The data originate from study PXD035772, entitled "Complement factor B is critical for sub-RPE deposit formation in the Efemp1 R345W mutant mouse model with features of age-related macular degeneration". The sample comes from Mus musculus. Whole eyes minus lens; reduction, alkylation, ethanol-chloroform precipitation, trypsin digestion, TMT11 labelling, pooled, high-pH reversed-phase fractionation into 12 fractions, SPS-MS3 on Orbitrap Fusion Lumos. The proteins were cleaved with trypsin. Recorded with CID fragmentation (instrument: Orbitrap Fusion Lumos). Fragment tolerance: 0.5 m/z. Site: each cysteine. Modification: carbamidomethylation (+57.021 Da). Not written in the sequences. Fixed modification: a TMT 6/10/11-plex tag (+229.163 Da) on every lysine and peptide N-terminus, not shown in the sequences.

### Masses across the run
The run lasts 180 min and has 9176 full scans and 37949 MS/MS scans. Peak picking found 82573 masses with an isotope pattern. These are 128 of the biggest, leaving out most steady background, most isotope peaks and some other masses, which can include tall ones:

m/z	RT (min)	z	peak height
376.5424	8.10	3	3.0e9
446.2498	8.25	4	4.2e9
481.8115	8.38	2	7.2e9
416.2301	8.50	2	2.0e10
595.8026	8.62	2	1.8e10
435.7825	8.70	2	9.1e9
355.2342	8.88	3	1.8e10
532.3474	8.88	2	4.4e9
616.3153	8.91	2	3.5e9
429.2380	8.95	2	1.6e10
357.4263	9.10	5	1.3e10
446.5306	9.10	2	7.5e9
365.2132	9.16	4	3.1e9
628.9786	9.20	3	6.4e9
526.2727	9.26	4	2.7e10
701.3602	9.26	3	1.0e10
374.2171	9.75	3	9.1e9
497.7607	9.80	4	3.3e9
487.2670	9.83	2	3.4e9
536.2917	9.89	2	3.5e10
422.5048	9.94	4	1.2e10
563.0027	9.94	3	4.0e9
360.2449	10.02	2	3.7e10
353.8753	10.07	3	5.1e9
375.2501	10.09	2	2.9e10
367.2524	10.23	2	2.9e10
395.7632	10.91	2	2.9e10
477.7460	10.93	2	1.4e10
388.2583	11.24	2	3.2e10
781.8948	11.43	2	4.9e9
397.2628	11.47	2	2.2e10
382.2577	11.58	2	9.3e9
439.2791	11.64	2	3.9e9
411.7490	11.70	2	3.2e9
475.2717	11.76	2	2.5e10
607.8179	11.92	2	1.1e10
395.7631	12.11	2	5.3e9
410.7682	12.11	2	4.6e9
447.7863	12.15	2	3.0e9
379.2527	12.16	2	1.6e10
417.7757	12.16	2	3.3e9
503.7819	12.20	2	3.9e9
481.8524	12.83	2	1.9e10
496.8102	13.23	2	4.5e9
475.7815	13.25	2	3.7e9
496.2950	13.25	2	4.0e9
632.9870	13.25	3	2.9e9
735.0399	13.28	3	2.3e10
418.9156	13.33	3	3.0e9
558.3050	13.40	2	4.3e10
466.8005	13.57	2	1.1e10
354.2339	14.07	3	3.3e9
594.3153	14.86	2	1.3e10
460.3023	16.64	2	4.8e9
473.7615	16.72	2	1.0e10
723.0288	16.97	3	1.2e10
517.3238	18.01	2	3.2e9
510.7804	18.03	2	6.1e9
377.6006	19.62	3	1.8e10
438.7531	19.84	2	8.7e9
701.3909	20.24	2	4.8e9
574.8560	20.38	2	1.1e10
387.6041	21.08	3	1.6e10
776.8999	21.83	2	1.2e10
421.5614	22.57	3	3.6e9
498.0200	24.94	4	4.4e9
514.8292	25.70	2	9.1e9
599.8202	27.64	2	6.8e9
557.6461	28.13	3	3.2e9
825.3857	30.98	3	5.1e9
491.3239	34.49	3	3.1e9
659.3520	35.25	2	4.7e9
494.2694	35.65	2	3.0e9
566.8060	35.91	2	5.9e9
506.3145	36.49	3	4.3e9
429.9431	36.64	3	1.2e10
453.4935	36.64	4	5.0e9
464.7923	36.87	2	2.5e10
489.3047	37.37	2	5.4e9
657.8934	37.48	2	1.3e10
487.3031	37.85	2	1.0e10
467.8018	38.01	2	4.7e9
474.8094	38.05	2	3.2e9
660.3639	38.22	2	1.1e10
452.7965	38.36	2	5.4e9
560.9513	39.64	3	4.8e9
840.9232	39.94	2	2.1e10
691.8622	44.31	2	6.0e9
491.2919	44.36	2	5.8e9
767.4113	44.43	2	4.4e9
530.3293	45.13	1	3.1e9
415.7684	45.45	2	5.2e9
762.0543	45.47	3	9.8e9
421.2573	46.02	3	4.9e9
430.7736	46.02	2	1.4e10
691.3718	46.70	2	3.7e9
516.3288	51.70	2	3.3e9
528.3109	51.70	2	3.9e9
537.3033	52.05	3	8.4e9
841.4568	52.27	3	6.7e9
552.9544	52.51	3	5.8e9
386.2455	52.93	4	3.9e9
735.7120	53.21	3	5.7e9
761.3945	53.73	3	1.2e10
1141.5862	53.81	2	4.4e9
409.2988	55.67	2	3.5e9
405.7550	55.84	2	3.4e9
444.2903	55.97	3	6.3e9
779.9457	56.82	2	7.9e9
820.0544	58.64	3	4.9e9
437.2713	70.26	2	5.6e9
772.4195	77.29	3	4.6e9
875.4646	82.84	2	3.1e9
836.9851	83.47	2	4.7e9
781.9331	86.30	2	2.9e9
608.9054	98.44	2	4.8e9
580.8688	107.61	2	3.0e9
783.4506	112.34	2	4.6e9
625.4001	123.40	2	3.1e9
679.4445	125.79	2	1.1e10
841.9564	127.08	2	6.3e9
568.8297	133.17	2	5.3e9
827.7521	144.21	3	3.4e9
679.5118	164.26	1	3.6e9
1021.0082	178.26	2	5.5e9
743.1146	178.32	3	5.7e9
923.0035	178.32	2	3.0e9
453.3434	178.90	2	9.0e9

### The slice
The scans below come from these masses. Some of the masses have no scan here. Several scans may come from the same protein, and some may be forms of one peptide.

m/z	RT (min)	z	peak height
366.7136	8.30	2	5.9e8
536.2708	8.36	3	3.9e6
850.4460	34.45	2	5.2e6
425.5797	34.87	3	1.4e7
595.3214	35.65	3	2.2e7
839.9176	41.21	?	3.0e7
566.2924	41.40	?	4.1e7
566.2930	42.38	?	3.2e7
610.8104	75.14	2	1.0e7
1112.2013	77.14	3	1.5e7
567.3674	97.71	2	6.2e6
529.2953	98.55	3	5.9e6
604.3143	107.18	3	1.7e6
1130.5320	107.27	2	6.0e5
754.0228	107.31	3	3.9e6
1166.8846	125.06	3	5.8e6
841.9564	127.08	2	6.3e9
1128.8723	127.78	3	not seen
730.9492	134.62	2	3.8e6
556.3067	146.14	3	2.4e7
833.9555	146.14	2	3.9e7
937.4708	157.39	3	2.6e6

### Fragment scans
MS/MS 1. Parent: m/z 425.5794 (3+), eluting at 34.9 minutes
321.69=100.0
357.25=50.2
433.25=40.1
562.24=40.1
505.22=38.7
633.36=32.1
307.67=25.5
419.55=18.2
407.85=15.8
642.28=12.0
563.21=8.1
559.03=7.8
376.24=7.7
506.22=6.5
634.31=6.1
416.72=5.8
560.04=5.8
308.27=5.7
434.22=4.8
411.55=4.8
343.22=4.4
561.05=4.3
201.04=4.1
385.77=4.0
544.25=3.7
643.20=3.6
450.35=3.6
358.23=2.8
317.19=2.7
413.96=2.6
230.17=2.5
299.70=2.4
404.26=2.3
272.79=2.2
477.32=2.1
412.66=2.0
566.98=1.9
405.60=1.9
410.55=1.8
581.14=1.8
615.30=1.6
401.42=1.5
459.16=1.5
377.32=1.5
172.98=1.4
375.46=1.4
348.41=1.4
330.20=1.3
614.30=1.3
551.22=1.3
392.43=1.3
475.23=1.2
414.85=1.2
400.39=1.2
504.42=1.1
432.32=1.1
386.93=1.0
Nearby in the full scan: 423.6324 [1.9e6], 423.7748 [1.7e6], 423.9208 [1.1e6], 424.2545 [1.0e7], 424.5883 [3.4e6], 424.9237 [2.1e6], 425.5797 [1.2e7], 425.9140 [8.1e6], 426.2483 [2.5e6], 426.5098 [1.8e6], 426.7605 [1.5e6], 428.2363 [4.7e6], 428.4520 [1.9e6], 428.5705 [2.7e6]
Annotation: 317.19 (y4²⁺) | 321.69 (b4²⁺) | 357.25 (b5²⁺) | 376.24 (y1) | 377.32 (y1 13C) | 385.77 (y5²⁺) | 419.55 (precursor-H2O³⁺) | 433.25 (y2) | 434.22 (y2 13C) | 477.32 (a3) | 505.22 (b3) | 506.22 (b3 13C) | 544.25 (y3-H2O) | 562.24 (y3) | 563.21 (y3 13C) | 633.36 (y4) | 634.31 (y4 13C) | 642.28 (b4) | 643.20 (b4 13C)
Candidates:
- AGFHAEGK	99%
Protein: Leucine-rich repeat-containing protein 40 (Lrrc40, Q9CRC8)

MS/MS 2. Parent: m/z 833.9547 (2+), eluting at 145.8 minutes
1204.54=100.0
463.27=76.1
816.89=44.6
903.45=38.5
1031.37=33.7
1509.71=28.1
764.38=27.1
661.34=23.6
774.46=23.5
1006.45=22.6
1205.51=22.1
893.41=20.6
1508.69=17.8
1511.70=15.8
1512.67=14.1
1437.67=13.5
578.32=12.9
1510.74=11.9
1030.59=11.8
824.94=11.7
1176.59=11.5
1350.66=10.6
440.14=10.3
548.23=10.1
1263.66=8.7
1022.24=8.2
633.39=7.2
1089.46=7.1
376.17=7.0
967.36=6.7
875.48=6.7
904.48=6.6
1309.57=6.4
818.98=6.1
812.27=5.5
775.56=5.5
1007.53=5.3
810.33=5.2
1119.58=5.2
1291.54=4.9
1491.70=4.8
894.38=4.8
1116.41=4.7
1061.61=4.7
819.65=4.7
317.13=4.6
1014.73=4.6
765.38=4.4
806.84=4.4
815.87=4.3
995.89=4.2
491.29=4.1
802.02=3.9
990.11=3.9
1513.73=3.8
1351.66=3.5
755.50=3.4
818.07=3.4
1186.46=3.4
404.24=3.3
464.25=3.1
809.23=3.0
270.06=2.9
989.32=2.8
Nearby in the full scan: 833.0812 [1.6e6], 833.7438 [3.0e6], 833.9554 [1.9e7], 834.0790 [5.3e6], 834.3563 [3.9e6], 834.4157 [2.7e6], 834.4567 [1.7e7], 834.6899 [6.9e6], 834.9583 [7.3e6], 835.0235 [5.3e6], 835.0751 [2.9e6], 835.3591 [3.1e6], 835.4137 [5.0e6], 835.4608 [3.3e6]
Annotation: 317.13 (b1) | 404.24 (b2) | 463.27 (y2 or a3) | 491.29 (b3) | 548.23 (b4) | 578.32 (y3) | 633.39 (a5) | 661.34 (b5) | 764.38 (y4) | 765.38 (y4 13C) | 774.46 (b6) | 775.56 (b6 13C) | 824.94 (precursor-H2O²⁺) | 893.41 (y5) | 894.38 (y5 13C) | 903.45 (b7) | 904.48 (b7 13C) | 1006.45 (y6) | 1007.53 (y6 13C) | 1061.61 (a8) | 1089.46 (b8) | 1119.58 (y7) | 1176.59 (y8) | 1186.46 (b9-H2O) | 1204.54 (b9) | 1205.51 (b9 13C) | 1263.66 (y9) | 1291.54 (b10) | 1350.66 (y10) | 1351.66 (y10 13C)
Candidates:
- SSSGLLEWDSK	99%
Protein: Heterogeneous nuclear ribonucleoprotein L (Hnrnpl, Q8R081)

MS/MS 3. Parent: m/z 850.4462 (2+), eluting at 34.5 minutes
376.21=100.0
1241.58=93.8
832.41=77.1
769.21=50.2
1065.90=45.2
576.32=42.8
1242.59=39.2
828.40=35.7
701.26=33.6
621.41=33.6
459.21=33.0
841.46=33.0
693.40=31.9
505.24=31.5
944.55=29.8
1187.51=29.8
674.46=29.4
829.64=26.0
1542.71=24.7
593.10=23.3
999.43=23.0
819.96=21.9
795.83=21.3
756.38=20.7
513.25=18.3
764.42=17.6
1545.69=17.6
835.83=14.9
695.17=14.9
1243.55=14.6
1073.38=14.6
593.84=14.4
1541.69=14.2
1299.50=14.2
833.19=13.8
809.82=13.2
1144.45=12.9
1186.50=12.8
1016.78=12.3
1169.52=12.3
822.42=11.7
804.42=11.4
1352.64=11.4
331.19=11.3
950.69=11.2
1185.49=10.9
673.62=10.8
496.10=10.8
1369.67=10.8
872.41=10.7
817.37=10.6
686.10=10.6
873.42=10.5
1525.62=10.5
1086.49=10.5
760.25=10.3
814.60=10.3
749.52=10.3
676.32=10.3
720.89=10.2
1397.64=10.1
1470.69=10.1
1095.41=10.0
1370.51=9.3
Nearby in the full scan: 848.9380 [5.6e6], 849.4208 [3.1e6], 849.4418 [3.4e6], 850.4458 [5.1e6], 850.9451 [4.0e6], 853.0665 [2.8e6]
Annotation: 331.19 (b1) | 459.21 (b2) | 513.25 (y4) | 621.41 (y11²⁺) | 701.26 (y6) | 756.38 (b5) | 841.46 (precursor-H2O²⁺) | 944.55 (y8) | 999.43 (b7) | 1073.38 (y9) | 1086.49 (b8) | 1144.45 (y10) | 1169.52 (b9-H2O) | 1187.51 (b9) | 1241.58 (y11) | 1242.59 (y11 13C) | 1352.64 (y12-NH3) | 1369.67 (y12) | 1370.51 (y12 13C) | 1397.64 (b11) | 1525.62 (b12)
Candidates:
- TQPAENESTPIQR	99%
Protein: Bromodomain-containing protein 9 (Brd9, Q3UQU0)

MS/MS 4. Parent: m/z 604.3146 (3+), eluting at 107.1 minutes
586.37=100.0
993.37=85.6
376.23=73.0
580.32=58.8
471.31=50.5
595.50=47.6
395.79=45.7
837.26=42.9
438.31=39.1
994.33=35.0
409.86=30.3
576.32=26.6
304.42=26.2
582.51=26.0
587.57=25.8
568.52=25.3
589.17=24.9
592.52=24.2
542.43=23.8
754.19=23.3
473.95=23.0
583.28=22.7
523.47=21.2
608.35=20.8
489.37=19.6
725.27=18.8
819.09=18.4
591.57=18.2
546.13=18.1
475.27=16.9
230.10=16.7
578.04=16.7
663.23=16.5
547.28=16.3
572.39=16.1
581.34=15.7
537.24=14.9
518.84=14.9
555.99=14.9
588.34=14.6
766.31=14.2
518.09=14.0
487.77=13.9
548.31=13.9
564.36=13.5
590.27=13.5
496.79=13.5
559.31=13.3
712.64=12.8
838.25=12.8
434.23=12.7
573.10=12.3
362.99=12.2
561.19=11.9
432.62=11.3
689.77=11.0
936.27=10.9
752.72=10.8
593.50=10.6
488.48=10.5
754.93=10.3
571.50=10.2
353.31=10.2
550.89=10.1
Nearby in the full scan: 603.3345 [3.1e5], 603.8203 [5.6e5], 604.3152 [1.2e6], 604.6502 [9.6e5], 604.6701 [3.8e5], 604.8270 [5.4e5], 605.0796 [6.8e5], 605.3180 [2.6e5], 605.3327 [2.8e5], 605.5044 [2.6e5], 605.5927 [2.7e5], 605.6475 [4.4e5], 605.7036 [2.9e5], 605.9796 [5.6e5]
Annotation: 353.31 (b4²⁺) | 409.86 (b5²⁺) | 438.31 (b6²⁺) | 471.31 (b2) | 487.77 (b7²⁺) | 523.47 (b8²⁺) | 580.32 (a3) | 608.35 (b3) | 689.77 (b10²⁺) | 766.31 (y5) | 819.09 (b12²⁺) | 837.26 (y6) | 838.25 (y6 13C) | 993.37 (y8) | 994.33 (y8 13C)
Candidates:
- LQHPLGVAW[Dioxidation]DEER	85%
- anything else	15%
Protein: NHL repeat-containing protein 2 (Nhlrc2, Q8BZW8)

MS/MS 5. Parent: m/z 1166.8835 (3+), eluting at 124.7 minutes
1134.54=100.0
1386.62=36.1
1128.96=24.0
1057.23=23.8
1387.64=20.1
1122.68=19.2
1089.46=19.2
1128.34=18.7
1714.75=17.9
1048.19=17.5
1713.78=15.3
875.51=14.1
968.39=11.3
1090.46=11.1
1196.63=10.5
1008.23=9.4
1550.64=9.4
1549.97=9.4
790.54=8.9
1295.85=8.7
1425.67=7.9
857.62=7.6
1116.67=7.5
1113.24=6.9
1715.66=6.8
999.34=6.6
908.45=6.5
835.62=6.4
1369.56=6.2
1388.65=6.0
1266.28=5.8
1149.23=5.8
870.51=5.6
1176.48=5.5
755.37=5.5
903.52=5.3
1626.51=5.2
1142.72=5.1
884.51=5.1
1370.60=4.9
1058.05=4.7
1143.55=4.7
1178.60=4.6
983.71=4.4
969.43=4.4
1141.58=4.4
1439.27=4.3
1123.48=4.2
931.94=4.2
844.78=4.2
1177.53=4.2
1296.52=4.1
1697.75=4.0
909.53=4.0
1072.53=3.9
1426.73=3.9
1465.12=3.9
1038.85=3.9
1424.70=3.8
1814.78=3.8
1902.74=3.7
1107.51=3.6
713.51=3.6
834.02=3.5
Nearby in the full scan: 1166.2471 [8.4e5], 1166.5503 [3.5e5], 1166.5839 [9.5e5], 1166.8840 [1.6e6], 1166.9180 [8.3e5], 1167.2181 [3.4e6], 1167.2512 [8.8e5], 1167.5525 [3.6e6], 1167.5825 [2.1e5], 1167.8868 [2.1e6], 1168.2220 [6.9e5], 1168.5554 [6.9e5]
Annotation: 755.37 (b5-H2O) | 844.78 (b15-H3PO4²⁺) | 857.62 (y16²⁺) | 870.51 (b6-H2O) | 1008.23 (b18-H3PO4²⁺) | 1048.19 (y19²⁺ or b18-H2O²⁺) | 1057.23 (b18²⁺) | 1072.53 (y10-NH3) | 1089.46 (y10) | 1090.46 (y10 13C) | 1113.24 (b20-H3PO4²⁺) | 1134.54 (precursor-H3PO4³⁺) | 1176.48 (y11) | 1177.53 (y11 13C) | 1196.63 (b21-H2O²⁺) | 1295.85 (b23-H2O²⁺) | 1386.62 (y13) | 1713.78 (y16) | 1714.75 (y16 13C)
Candidates:
- RSNSVDTGPSSSLST[Phospho]PTEPLSPTSSLGEERN	45%
- RS[Phospho]NSVDTGPSSSLSTPTEPLSPTSSLGEERN	10%
- RSNS[Phospho]VDTGPSSSLSTPTEPLSPTSSLGEERN	10%
- RSNSVDTGPSSSLS[Phospho]TPTEPLSPTSSLGEERN	10%
- anything else	25%
Localization is not certain.
Protein: Glycogen [starch] synthase, muscle (Gys1, Q9Z1E4), if the peptide is right

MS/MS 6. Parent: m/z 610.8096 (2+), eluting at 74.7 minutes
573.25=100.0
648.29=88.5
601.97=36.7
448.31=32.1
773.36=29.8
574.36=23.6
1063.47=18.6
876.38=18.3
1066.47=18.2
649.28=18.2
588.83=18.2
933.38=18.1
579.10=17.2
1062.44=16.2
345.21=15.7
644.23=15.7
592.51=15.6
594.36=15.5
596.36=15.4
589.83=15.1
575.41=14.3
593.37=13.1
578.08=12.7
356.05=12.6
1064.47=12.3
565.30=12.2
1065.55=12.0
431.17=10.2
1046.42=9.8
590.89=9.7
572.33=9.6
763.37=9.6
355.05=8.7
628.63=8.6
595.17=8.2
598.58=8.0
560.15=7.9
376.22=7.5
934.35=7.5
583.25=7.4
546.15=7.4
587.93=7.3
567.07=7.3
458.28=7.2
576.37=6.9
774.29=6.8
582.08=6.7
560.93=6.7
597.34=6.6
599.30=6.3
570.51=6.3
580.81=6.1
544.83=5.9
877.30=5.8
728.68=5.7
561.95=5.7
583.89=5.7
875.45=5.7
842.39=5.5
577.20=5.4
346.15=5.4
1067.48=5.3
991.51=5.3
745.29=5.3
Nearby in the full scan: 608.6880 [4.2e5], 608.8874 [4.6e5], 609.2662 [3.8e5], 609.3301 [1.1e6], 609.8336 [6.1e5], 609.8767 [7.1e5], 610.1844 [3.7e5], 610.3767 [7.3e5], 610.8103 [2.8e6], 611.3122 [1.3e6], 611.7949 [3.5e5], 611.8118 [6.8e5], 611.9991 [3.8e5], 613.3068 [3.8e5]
Annotation: 345.21 (b1) | 431.17 (y3-NH3) | 448.31 (y3) | 458.28 (b2) | 560.15 (y4-NH3) | 573.25 (b3) | 574.36 (b3 13C) | 601.97 (precursor-H2O²⁺) | 644.23 (b4) | 648.29 (y5) | 649.28 (y5 13C) | 745.29 (y6-H2O) | 763.37 (y6) | 773.36 (b5) | 774.29 (b5 13C) | 876.38 (y7) | 877.30 (y7 13C) | 933.38 (b6) | 934.35 (b6 13C) | 1046.42 (b7)
Candidates:
- DLDAECLR	99%
Protein: Keratin, type II cytoskeletal 80 (Krt80, Q0VBK2) (or a close relative)

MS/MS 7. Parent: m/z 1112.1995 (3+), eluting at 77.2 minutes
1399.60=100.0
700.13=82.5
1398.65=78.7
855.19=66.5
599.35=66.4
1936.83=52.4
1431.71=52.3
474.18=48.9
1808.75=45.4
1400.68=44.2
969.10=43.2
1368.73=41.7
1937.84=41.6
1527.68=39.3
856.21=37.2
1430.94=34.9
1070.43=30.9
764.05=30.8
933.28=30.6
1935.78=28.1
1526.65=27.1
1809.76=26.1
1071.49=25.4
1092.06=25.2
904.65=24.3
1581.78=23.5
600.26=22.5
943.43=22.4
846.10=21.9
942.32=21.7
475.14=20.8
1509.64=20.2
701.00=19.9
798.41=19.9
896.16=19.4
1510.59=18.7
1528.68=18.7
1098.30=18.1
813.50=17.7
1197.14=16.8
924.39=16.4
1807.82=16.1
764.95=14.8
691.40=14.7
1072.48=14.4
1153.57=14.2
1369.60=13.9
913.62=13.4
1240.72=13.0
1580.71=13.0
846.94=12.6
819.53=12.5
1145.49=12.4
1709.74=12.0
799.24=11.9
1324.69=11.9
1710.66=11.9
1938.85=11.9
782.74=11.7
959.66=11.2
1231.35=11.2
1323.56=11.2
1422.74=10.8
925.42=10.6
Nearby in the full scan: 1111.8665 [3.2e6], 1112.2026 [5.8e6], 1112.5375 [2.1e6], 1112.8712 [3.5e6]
Annotation: no ion series assigned
Candidates: not identified

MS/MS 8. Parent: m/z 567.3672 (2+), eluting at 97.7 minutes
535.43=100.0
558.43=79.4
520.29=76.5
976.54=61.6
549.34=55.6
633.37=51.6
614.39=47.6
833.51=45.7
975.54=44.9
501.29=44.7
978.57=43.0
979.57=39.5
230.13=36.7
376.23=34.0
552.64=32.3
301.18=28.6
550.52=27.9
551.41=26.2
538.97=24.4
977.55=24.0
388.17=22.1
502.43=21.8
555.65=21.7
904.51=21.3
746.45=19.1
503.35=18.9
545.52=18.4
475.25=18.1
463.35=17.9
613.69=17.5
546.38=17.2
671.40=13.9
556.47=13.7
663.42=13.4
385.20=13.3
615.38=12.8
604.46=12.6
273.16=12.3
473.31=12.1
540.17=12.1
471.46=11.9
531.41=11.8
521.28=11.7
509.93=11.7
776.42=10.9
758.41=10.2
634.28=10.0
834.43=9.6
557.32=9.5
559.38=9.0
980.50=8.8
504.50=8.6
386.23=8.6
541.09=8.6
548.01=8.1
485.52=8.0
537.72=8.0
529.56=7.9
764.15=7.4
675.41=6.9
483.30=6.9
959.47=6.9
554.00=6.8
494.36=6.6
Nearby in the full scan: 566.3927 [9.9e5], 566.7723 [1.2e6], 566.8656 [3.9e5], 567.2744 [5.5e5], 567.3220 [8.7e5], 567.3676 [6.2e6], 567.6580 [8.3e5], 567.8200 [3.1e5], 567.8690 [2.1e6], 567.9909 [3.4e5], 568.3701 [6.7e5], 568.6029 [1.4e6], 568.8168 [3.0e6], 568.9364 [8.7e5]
Annotation: 273.16 (a1) | 301.18 (b1) | 376.23 (y1) | 388.17 (b2) | 463.35 (y2) | 473.31 (a3) | 483.30 (b3-H2O) | 501.29 (b3) | 520.29 (y3) | 521.28 (y3 13C) | 558.43 (precursor-H2O²⁺) | 614.39 (b4) | 633.37 (y4) | 634.28 (y4 13C) | 671.40 (b5) | 746.45 (y5) | 758.41 (b6) | 833.51 (y6) | 834.43 (y6 13C)
Candidates:
- ASLLGSK	99%
Protein: FYVE and coiled-coil domain-containing protein 1 (Fyco1, Q8VDC1)

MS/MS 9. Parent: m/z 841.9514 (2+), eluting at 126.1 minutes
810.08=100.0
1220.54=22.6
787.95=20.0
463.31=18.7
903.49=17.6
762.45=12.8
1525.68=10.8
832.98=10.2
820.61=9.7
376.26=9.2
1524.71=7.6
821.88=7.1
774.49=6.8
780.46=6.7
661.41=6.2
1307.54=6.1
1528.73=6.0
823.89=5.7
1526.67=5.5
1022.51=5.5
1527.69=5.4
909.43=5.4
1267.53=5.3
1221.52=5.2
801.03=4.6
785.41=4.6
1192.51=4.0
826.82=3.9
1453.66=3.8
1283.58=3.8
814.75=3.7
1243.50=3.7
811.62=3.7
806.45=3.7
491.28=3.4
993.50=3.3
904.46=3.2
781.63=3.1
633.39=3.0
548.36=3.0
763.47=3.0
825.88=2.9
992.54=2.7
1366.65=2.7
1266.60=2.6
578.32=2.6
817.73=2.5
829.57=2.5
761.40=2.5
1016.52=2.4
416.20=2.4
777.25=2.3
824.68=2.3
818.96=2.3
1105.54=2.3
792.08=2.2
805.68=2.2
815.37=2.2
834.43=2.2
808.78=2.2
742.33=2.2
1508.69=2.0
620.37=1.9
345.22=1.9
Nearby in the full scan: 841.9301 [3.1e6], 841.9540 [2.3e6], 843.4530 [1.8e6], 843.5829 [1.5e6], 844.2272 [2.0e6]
Against scan 2, this peptide measures about 15.99 Da heavier. The peaks in common include scan 2's b3, b4, b5, b6, b7 and y3. Shifted by that mass: scan 2's b8 to 1105.54, b9 to 1220.54, b10 to 1307.54, y4 to 780.46, y5 to 909.43.
Annotation: 376.26 (y1 or a2) | 463.31 (y2) | 491.28 (b3) | 548.36 (b4) | 578.32 (y3) | 633.39 (a5) | 661.41 (b5) | 762.45 (y4-H2O) | 774.49 (b6) | 780.46 (y4) | 781.63 (y4 13C) | 832.98 (precursor-H2O²⁺) | 903.49 (b7) | 904.46 (b7 13C) | 909.43 (y5) | 1022.51 (y6) | 1105.54 (b8) | 1220.54 (b9) | 1221.52 (b9 13C) | 1307.54 (b10) | 1366.65 (y10)
Candidates:
- SSSGLLEW[Oxidation]DSK	90%
Protein: Heterogeneous nuclear ribonucleoprotein L (Hnrnpl, Q8R081)

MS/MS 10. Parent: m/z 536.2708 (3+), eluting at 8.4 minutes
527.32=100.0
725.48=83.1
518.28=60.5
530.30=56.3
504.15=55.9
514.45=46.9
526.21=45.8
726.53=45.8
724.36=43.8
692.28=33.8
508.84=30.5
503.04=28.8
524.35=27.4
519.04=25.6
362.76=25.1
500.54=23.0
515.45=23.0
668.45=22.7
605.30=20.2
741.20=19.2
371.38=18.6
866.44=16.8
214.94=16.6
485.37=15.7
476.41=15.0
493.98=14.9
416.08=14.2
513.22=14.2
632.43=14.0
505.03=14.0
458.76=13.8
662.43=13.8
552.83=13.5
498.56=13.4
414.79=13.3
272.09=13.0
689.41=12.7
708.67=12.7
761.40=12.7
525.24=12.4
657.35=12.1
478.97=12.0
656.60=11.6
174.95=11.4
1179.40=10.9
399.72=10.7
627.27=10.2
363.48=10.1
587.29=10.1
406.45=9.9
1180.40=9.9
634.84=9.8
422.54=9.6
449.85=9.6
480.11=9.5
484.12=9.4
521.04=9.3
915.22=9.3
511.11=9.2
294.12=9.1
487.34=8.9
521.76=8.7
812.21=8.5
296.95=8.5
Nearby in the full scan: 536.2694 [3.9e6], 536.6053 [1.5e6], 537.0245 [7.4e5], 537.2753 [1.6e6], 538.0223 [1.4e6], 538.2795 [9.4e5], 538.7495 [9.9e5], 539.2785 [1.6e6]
Annotation: 272.09 (y2) | 371.38 (y6²⁺) | 414.79 (y7²⁺) | 518.28 (b3) | 526.21 (b9²⁺) | 530.30 (precursor-H2O³⁺) | 587.29 (b4-H2O) | 605.30 (b4) | 627.27 (y5-NH3) | 632.43 (y12²⁺) | 668.45 (b11²⁺) | 692.28 (b5) | 724.36 (y6-NH3) | 761.40 (b6-H2O) | 866.44 (b7)
Candidates:
- NSSSSSSPSERPR	99%
Protein: Echinoderm microtubule-associated protein-like 3 (Eml3, Q8VC03)

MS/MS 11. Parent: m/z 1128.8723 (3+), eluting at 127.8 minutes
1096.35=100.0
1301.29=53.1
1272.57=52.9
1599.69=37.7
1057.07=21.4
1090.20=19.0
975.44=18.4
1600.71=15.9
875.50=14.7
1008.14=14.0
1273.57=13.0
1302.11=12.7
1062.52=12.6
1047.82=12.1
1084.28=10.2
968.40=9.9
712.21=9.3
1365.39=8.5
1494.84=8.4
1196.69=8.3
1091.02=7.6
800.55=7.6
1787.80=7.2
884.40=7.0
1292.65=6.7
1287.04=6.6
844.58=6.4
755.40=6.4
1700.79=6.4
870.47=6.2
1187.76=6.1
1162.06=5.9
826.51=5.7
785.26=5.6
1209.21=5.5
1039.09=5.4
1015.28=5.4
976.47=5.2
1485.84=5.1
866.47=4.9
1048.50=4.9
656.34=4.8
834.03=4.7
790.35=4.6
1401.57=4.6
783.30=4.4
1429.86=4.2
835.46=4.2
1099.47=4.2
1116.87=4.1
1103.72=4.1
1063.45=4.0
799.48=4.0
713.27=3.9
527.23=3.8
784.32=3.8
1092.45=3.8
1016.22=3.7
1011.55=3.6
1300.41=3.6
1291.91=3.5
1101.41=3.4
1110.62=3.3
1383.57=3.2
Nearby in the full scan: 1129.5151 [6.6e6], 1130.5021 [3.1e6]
Annotation: 656.34 (b4-H3PO4) | 755.40 (b5-H3PO4) | 799.48 (b13²⁺) | 800.55 (y15²⁺) | 844.58 (b15-H3PO4²⁺) | 870.47 (b6-H3PO4) | 884.40 (b15-H2O²⁺) | 968.40 (b6) | 975.44 (y9) | 976.47 (y9 13C) | 1008.14 (b18-H3PO4²⁺) | 1047.82 (b18-H2O²⁺) | 1057.07 (b18²⁺) | 1062.52 (y10) | 1063.45 (y10 13C) | 1096.35 (precursor-H3PO4³⁺) | 1162.06 (b20²⁺) | 1196.69 (b21-H2O²⁺) | 1209.21 (y24²⁺) | 1272.57 (y12) | 1273.57 (y12 13C) | 1401.57 (y13) | 1599.69 (y15) | 1600.71 (y15 13C) | 1700.79 (y16) | 1787.80 (y17)
Candidates:
- RS[Phospho]NSVDTGPSSSLSTPTEPLSPTSSLGEER	40%
- RSNS[Phospho]VDTGPSSSLSTPTEPLSPTSSLGEER	35%
- anything else	25%
Localization is not certain.
Protein: Glycogen [starch] synthase, muscle (Gys1, Q9Z1E4), if the peptide is right

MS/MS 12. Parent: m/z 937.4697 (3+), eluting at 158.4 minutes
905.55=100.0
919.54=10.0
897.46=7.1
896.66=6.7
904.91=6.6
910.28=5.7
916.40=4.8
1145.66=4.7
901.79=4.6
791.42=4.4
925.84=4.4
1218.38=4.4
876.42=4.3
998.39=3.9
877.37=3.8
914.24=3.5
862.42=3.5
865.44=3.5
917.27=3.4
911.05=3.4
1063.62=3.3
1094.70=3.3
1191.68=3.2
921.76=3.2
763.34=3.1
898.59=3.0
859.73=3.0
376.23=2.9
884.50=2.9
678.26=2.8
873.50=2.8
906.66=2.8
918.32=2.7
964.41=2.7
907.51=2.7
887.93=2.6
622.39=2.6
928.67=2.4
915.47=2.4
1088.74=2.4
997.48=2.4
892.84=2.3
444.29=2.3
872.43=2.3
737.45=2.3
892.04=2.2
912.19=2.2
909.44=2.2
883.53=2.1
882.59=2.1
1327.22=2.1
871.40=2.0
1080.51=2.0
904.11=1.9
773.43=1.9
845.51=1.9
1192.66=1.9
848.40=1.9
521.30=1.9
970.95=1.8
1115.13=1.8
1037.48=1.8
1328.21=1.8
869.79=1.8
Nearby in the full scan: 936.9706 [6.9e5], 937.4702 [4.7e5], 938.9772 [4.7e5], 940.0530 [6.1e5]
Annotation: 376.23 (y1) | 521.30 (b2) | 622.39 (y3) | 737.45 (y4) | 791.42 (b4-NH3) | 865.44 (b5) | 897.46 (y5) | 898.59 (y5 13C) | 1063.62 (b7) | 1145.66 (y17²⁺) | 1191.68 (b8) | 1192.66 (b8 13C)
Candidates:
- QYPW[Trp->Kynurenin]GVVQVENENHCDFVK	40%
- anything else	60%
Protein: Septin-11 (Septin11, Q8C1B7) (or a close relative), if the peptide is right

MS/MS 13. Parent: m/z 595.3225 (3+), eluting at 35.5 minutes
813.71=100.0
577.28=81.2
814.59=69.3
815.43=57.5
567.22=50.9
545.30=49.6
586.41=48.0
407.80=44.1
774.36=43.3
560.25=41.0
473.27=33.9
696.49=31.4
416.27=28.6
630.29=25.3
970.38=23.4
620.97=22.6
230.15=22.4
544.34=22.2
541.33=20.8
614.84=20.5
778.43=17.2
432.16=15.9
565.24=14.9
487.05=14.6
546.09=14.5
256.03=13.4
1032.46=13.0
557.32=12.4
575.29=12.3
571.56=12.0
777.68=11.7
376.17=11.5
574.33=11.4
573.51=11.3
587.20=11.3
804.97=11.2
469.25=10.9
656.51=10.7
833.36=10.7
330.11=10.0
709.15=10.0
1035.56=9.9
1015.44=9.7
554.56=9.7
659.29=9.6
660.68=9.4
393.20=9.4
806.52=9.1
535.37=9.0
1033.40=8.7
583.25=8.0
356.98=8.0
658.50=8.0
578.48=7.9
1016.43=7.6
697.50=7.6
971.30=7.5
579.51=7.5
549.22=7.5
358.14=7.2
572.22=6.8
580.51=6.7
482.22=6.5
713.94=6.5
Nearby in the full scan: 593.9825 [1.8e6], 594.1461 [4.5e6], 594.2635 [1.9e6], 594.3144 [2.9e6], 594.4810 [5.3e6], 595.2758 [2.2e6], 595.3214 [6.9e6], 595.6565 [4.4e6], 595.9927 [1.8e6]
Annotation: 376.17 (y1) | 393.20 (b1) | 407.80 (y6²⁺) | 473.27 (y2) | 544.34 (y3) | 586.41 (y10²⁺) | 614.84 (y11²⁺) | 620.97 (b10²⁺) | 656.51 (b11²⁺) | 696.49 (y12²⁺) | 970.38 (b7) | 971.30 (b7 13C)
Candidates:
- YYGGGNEGGRAPK	99%
Protein: Heterogeneous nuclear ribonucleoprotein L (Hnrnpl, Q8R081)

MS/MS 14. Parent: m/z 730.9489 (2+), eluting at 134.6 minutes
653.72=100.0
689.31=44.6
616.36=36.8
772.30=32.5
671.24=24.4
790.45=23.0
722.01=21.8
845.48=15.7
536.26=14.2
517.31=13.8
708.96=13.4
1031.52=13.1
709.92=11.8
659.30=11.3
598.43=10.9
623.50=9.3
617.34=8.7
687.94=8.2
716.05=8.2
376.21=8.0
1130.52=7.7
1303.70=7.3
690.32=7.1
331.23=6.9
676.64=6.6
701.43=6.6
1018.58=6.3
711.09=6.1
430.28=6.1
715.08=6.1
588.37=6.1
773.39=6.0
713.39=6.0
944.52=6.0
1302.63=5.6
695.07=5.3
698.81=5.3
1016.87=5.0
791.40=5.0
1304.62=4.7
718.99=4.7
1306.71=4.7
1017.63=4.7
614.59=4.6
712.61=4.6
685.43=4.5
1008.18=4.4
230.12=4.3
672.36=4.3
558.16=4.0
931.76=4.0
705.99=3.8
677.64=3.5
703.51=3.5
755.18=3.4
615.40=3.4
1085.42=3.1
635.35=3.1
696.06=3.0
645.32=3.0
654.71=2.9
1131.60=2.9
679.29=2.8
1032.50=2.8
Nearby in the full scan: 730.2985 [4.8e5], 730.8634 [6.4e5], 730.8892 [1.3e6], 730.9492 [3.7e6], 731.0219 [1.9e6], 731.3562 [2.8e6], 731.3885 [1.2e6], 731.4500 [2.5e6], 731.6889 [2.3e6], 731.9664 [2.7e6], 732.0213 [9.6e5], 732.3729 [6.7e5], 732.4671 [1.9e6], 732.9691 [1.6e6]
Annotation: 331.23 (b1) | 376.21 (y1) | 430.28 (b2) | 517.31 (b3) | 536.26 (y2) | 588.37 (a4) | 598.43 (b4-H2O) | 616.36 (b4) | 635.35 (y3) | 701.43 (a5) | 722.01 (precursor-H2O²⁺) | 845.48 (y5) | 944.52 (y6) | 1031.52 (y7) | 1032.50 (y7 13C)
Candidates:
- TVSVLPVCK	99%
Protein: NHL repeat-containing protein 2 (Nhlrc2, Q8BZW8)

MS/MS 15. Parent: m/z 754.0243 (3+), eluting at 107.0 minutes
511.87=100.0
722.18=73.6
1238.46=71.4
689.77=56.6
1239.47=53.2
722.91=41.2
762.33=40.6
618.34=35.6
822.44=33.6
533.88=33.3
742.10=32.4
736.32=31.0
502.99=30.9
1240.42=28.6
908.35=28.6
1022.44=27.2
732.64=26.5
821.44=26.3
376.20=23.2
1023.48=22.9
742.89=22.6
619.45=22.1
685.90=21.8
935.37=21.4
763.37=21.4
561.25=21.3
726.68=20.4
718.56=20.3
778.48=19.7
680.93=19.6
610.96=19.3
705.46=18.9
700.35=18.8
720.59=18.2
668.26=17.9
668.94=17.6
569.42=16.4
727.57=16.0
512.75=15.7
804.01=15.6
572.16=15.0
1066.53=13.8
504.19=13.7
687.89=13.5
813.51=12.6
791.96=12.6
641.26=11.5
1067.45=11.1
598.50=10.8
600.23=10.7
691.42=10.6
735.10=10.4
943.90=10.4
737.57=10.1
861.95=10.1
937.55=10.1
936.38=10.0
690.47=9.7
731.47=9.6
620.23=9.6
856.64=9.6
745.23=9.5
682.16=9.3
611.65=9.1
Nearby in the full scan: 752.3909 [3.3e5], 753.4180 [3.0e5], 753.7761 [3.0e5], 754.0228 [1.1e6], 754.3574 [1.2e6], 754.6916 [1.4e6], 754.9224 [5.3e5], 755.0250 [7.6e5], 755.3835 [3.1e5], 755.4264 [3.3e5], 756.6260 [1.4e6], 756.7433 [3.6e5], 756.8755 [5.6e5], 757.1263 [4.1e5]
Annotation: 376.20 (y1) | 511.87 (y8²⁺) | 533.88 (b9²⁺) | 561.25 (y3 or a5) | 569.42 (y9²⁺) | 618.34 (y4) | 668.26 (b12²⁺) | 705.46 (y5) | 720.59 (y12²⁺) | 762.33 (y6) | 763.37 (y6 13C) | 778.48 (b14²⁺) | 935.37 (b8) | 936.38 (b8 13C) | 1022.44 (y8) | 1066.53 (b9) | 1067.45 (b9 13C) | 1238.46 (b11) | 1239.47 (b11 13C)
Candidates:
- MGGGGTMNMGDPYGSGGQK	99%
Protein: Splicing factor, proline- and glutamine-rich (Sfpq, Q8VIJ6)

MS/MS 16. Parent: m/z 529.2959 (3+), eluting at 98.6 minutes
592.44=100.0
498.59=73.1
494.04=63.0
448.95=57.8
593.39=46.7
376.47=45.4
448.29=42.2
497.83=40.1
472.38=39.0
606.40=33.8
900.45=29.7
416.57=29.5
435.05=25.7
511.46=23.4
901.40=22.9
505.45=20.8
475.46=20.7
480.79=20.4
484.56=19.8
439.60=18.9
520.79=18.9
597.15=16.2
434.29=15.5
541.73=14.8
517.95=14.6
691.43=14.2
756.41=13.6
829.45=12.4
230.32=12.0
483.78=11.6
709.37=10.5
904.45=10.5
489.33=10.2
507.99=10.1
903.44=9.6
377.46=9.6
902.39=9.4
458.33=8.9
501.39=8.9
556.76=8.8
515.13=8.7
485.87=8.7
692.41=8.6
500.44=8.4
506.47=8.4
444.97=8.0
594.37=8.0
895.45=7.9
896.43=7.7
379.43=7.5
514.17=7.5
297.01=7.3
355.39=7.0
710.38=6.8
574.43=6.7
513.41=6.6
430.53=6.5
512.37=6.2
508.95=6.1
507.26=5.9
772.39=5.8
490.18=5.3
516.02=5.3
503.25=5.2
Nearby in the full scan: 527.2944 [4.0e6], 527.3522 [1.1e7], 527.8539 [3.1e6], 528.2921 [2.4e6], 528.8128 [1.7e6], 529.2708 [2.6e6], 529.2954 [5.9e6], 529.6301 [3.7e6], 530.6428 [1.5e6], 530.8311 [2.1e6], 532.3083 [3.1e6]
Annotation: 297.01 (y3²⁺) | 355.39 (b4²⁺) | 376.47 (y1) | 377.46 (y1 13C) | 430.53 (y5-H2O²⁺) | 439.60 (y5²⁺ or b5-H2O²⁺) | 448.29 (b5²⁺) | 497.83 (b6²⁺) | 505.45 (y2) | 506.47 (y2 13C) | 541.73 (b7²⁺) | 574.43 (y3-H2O) | 592.44 (y3) | 593.39 (y3 13C) | 597.15 (b8-H2O²⁺) | 691.43 (y4 or b4-H2O) | 709.37 (b4) | 895.45 (b5)
Candidates:
- HINDWVSEK	99%
Protein: Serpin B8 (Serpinb8, O08800)

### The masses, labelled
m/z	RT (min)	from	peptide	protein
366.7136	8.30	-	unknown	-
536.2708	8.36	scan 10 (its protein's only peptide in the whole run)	NSSSSSSPSERPR	Eml3 (rests on one peptide)
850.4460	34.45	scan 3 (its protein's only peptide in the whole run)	TQPAENESTPIQR	Brd9 (rests on one peptide)
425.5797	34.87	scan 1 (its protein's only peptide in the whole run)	AGFHAEGK	Lrrc40 (rests on one peptide)
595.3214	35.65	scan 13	YYGGGNEGGRAPK	Hnrnpl
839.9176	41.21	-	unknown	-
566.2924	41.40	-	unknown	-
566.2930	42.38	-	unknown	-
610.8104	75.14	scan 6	DLDAECLR	Krt80 (or a close relative)
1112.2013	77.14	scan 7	unknown	-
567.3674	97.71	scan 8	ASLLGSK	Fyco1
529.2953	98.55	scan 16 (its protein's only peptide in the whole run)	HINDWVSEK	Serpinb8 (rests on one peptide)
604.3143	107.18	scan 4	LQHPLGVAW[Dioxidation]DEER	Nhlrc2
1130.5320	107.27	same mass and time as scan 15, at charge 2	MGGGGTMNMGDPYGSGGQK	Sfpq
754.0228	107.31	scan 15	MGGGGTMNMGDPYGSGGQK	Sfpq
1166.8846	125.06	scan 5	RSNSVDTGPSSSLST[Phospho]PTEPLSPTSSLGEERN (only a guess)	Gys1, if the peptide is right
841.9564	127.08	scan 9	SSSGLLEW[Oxidation]DSK	Hnrnpl
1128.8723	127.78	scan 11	RS[Phospho]NSVDTGPSSSLSTPTEPLSPTSSLGEER (only a guess)	Gys1, if the peptide is right
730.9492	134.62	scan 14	TVSVLPVCK	Nhlrc2
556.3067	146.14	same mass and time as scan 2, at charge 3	SSSGLLEWDSK	Hnrnpl
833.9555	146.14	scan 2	SSSGLLEWDSK	Hnrnpl
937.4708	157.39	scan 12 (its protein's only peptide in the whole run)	QYPW[Trp->Kynurenin]GVVQVENENHCDFVK (only a guess)	Septin11 (or a close relative), if the peptide is right (rests on one peptide)

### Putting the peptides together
- Scans 2, 9 and 13: 2 peptides of Heterogeneous nuclear ribonucleoprotein L (Hnrnpl, Q8R081). These scans cover residues 47-59 and 539-549 of its 586 residues.
- Scans 4 and 14: 2 peptides of NHL repeat-containing protein 2 (Nhlrc2, Q8BZW8). These scans cover residues 474-486 and 564-572 of its 725 residues.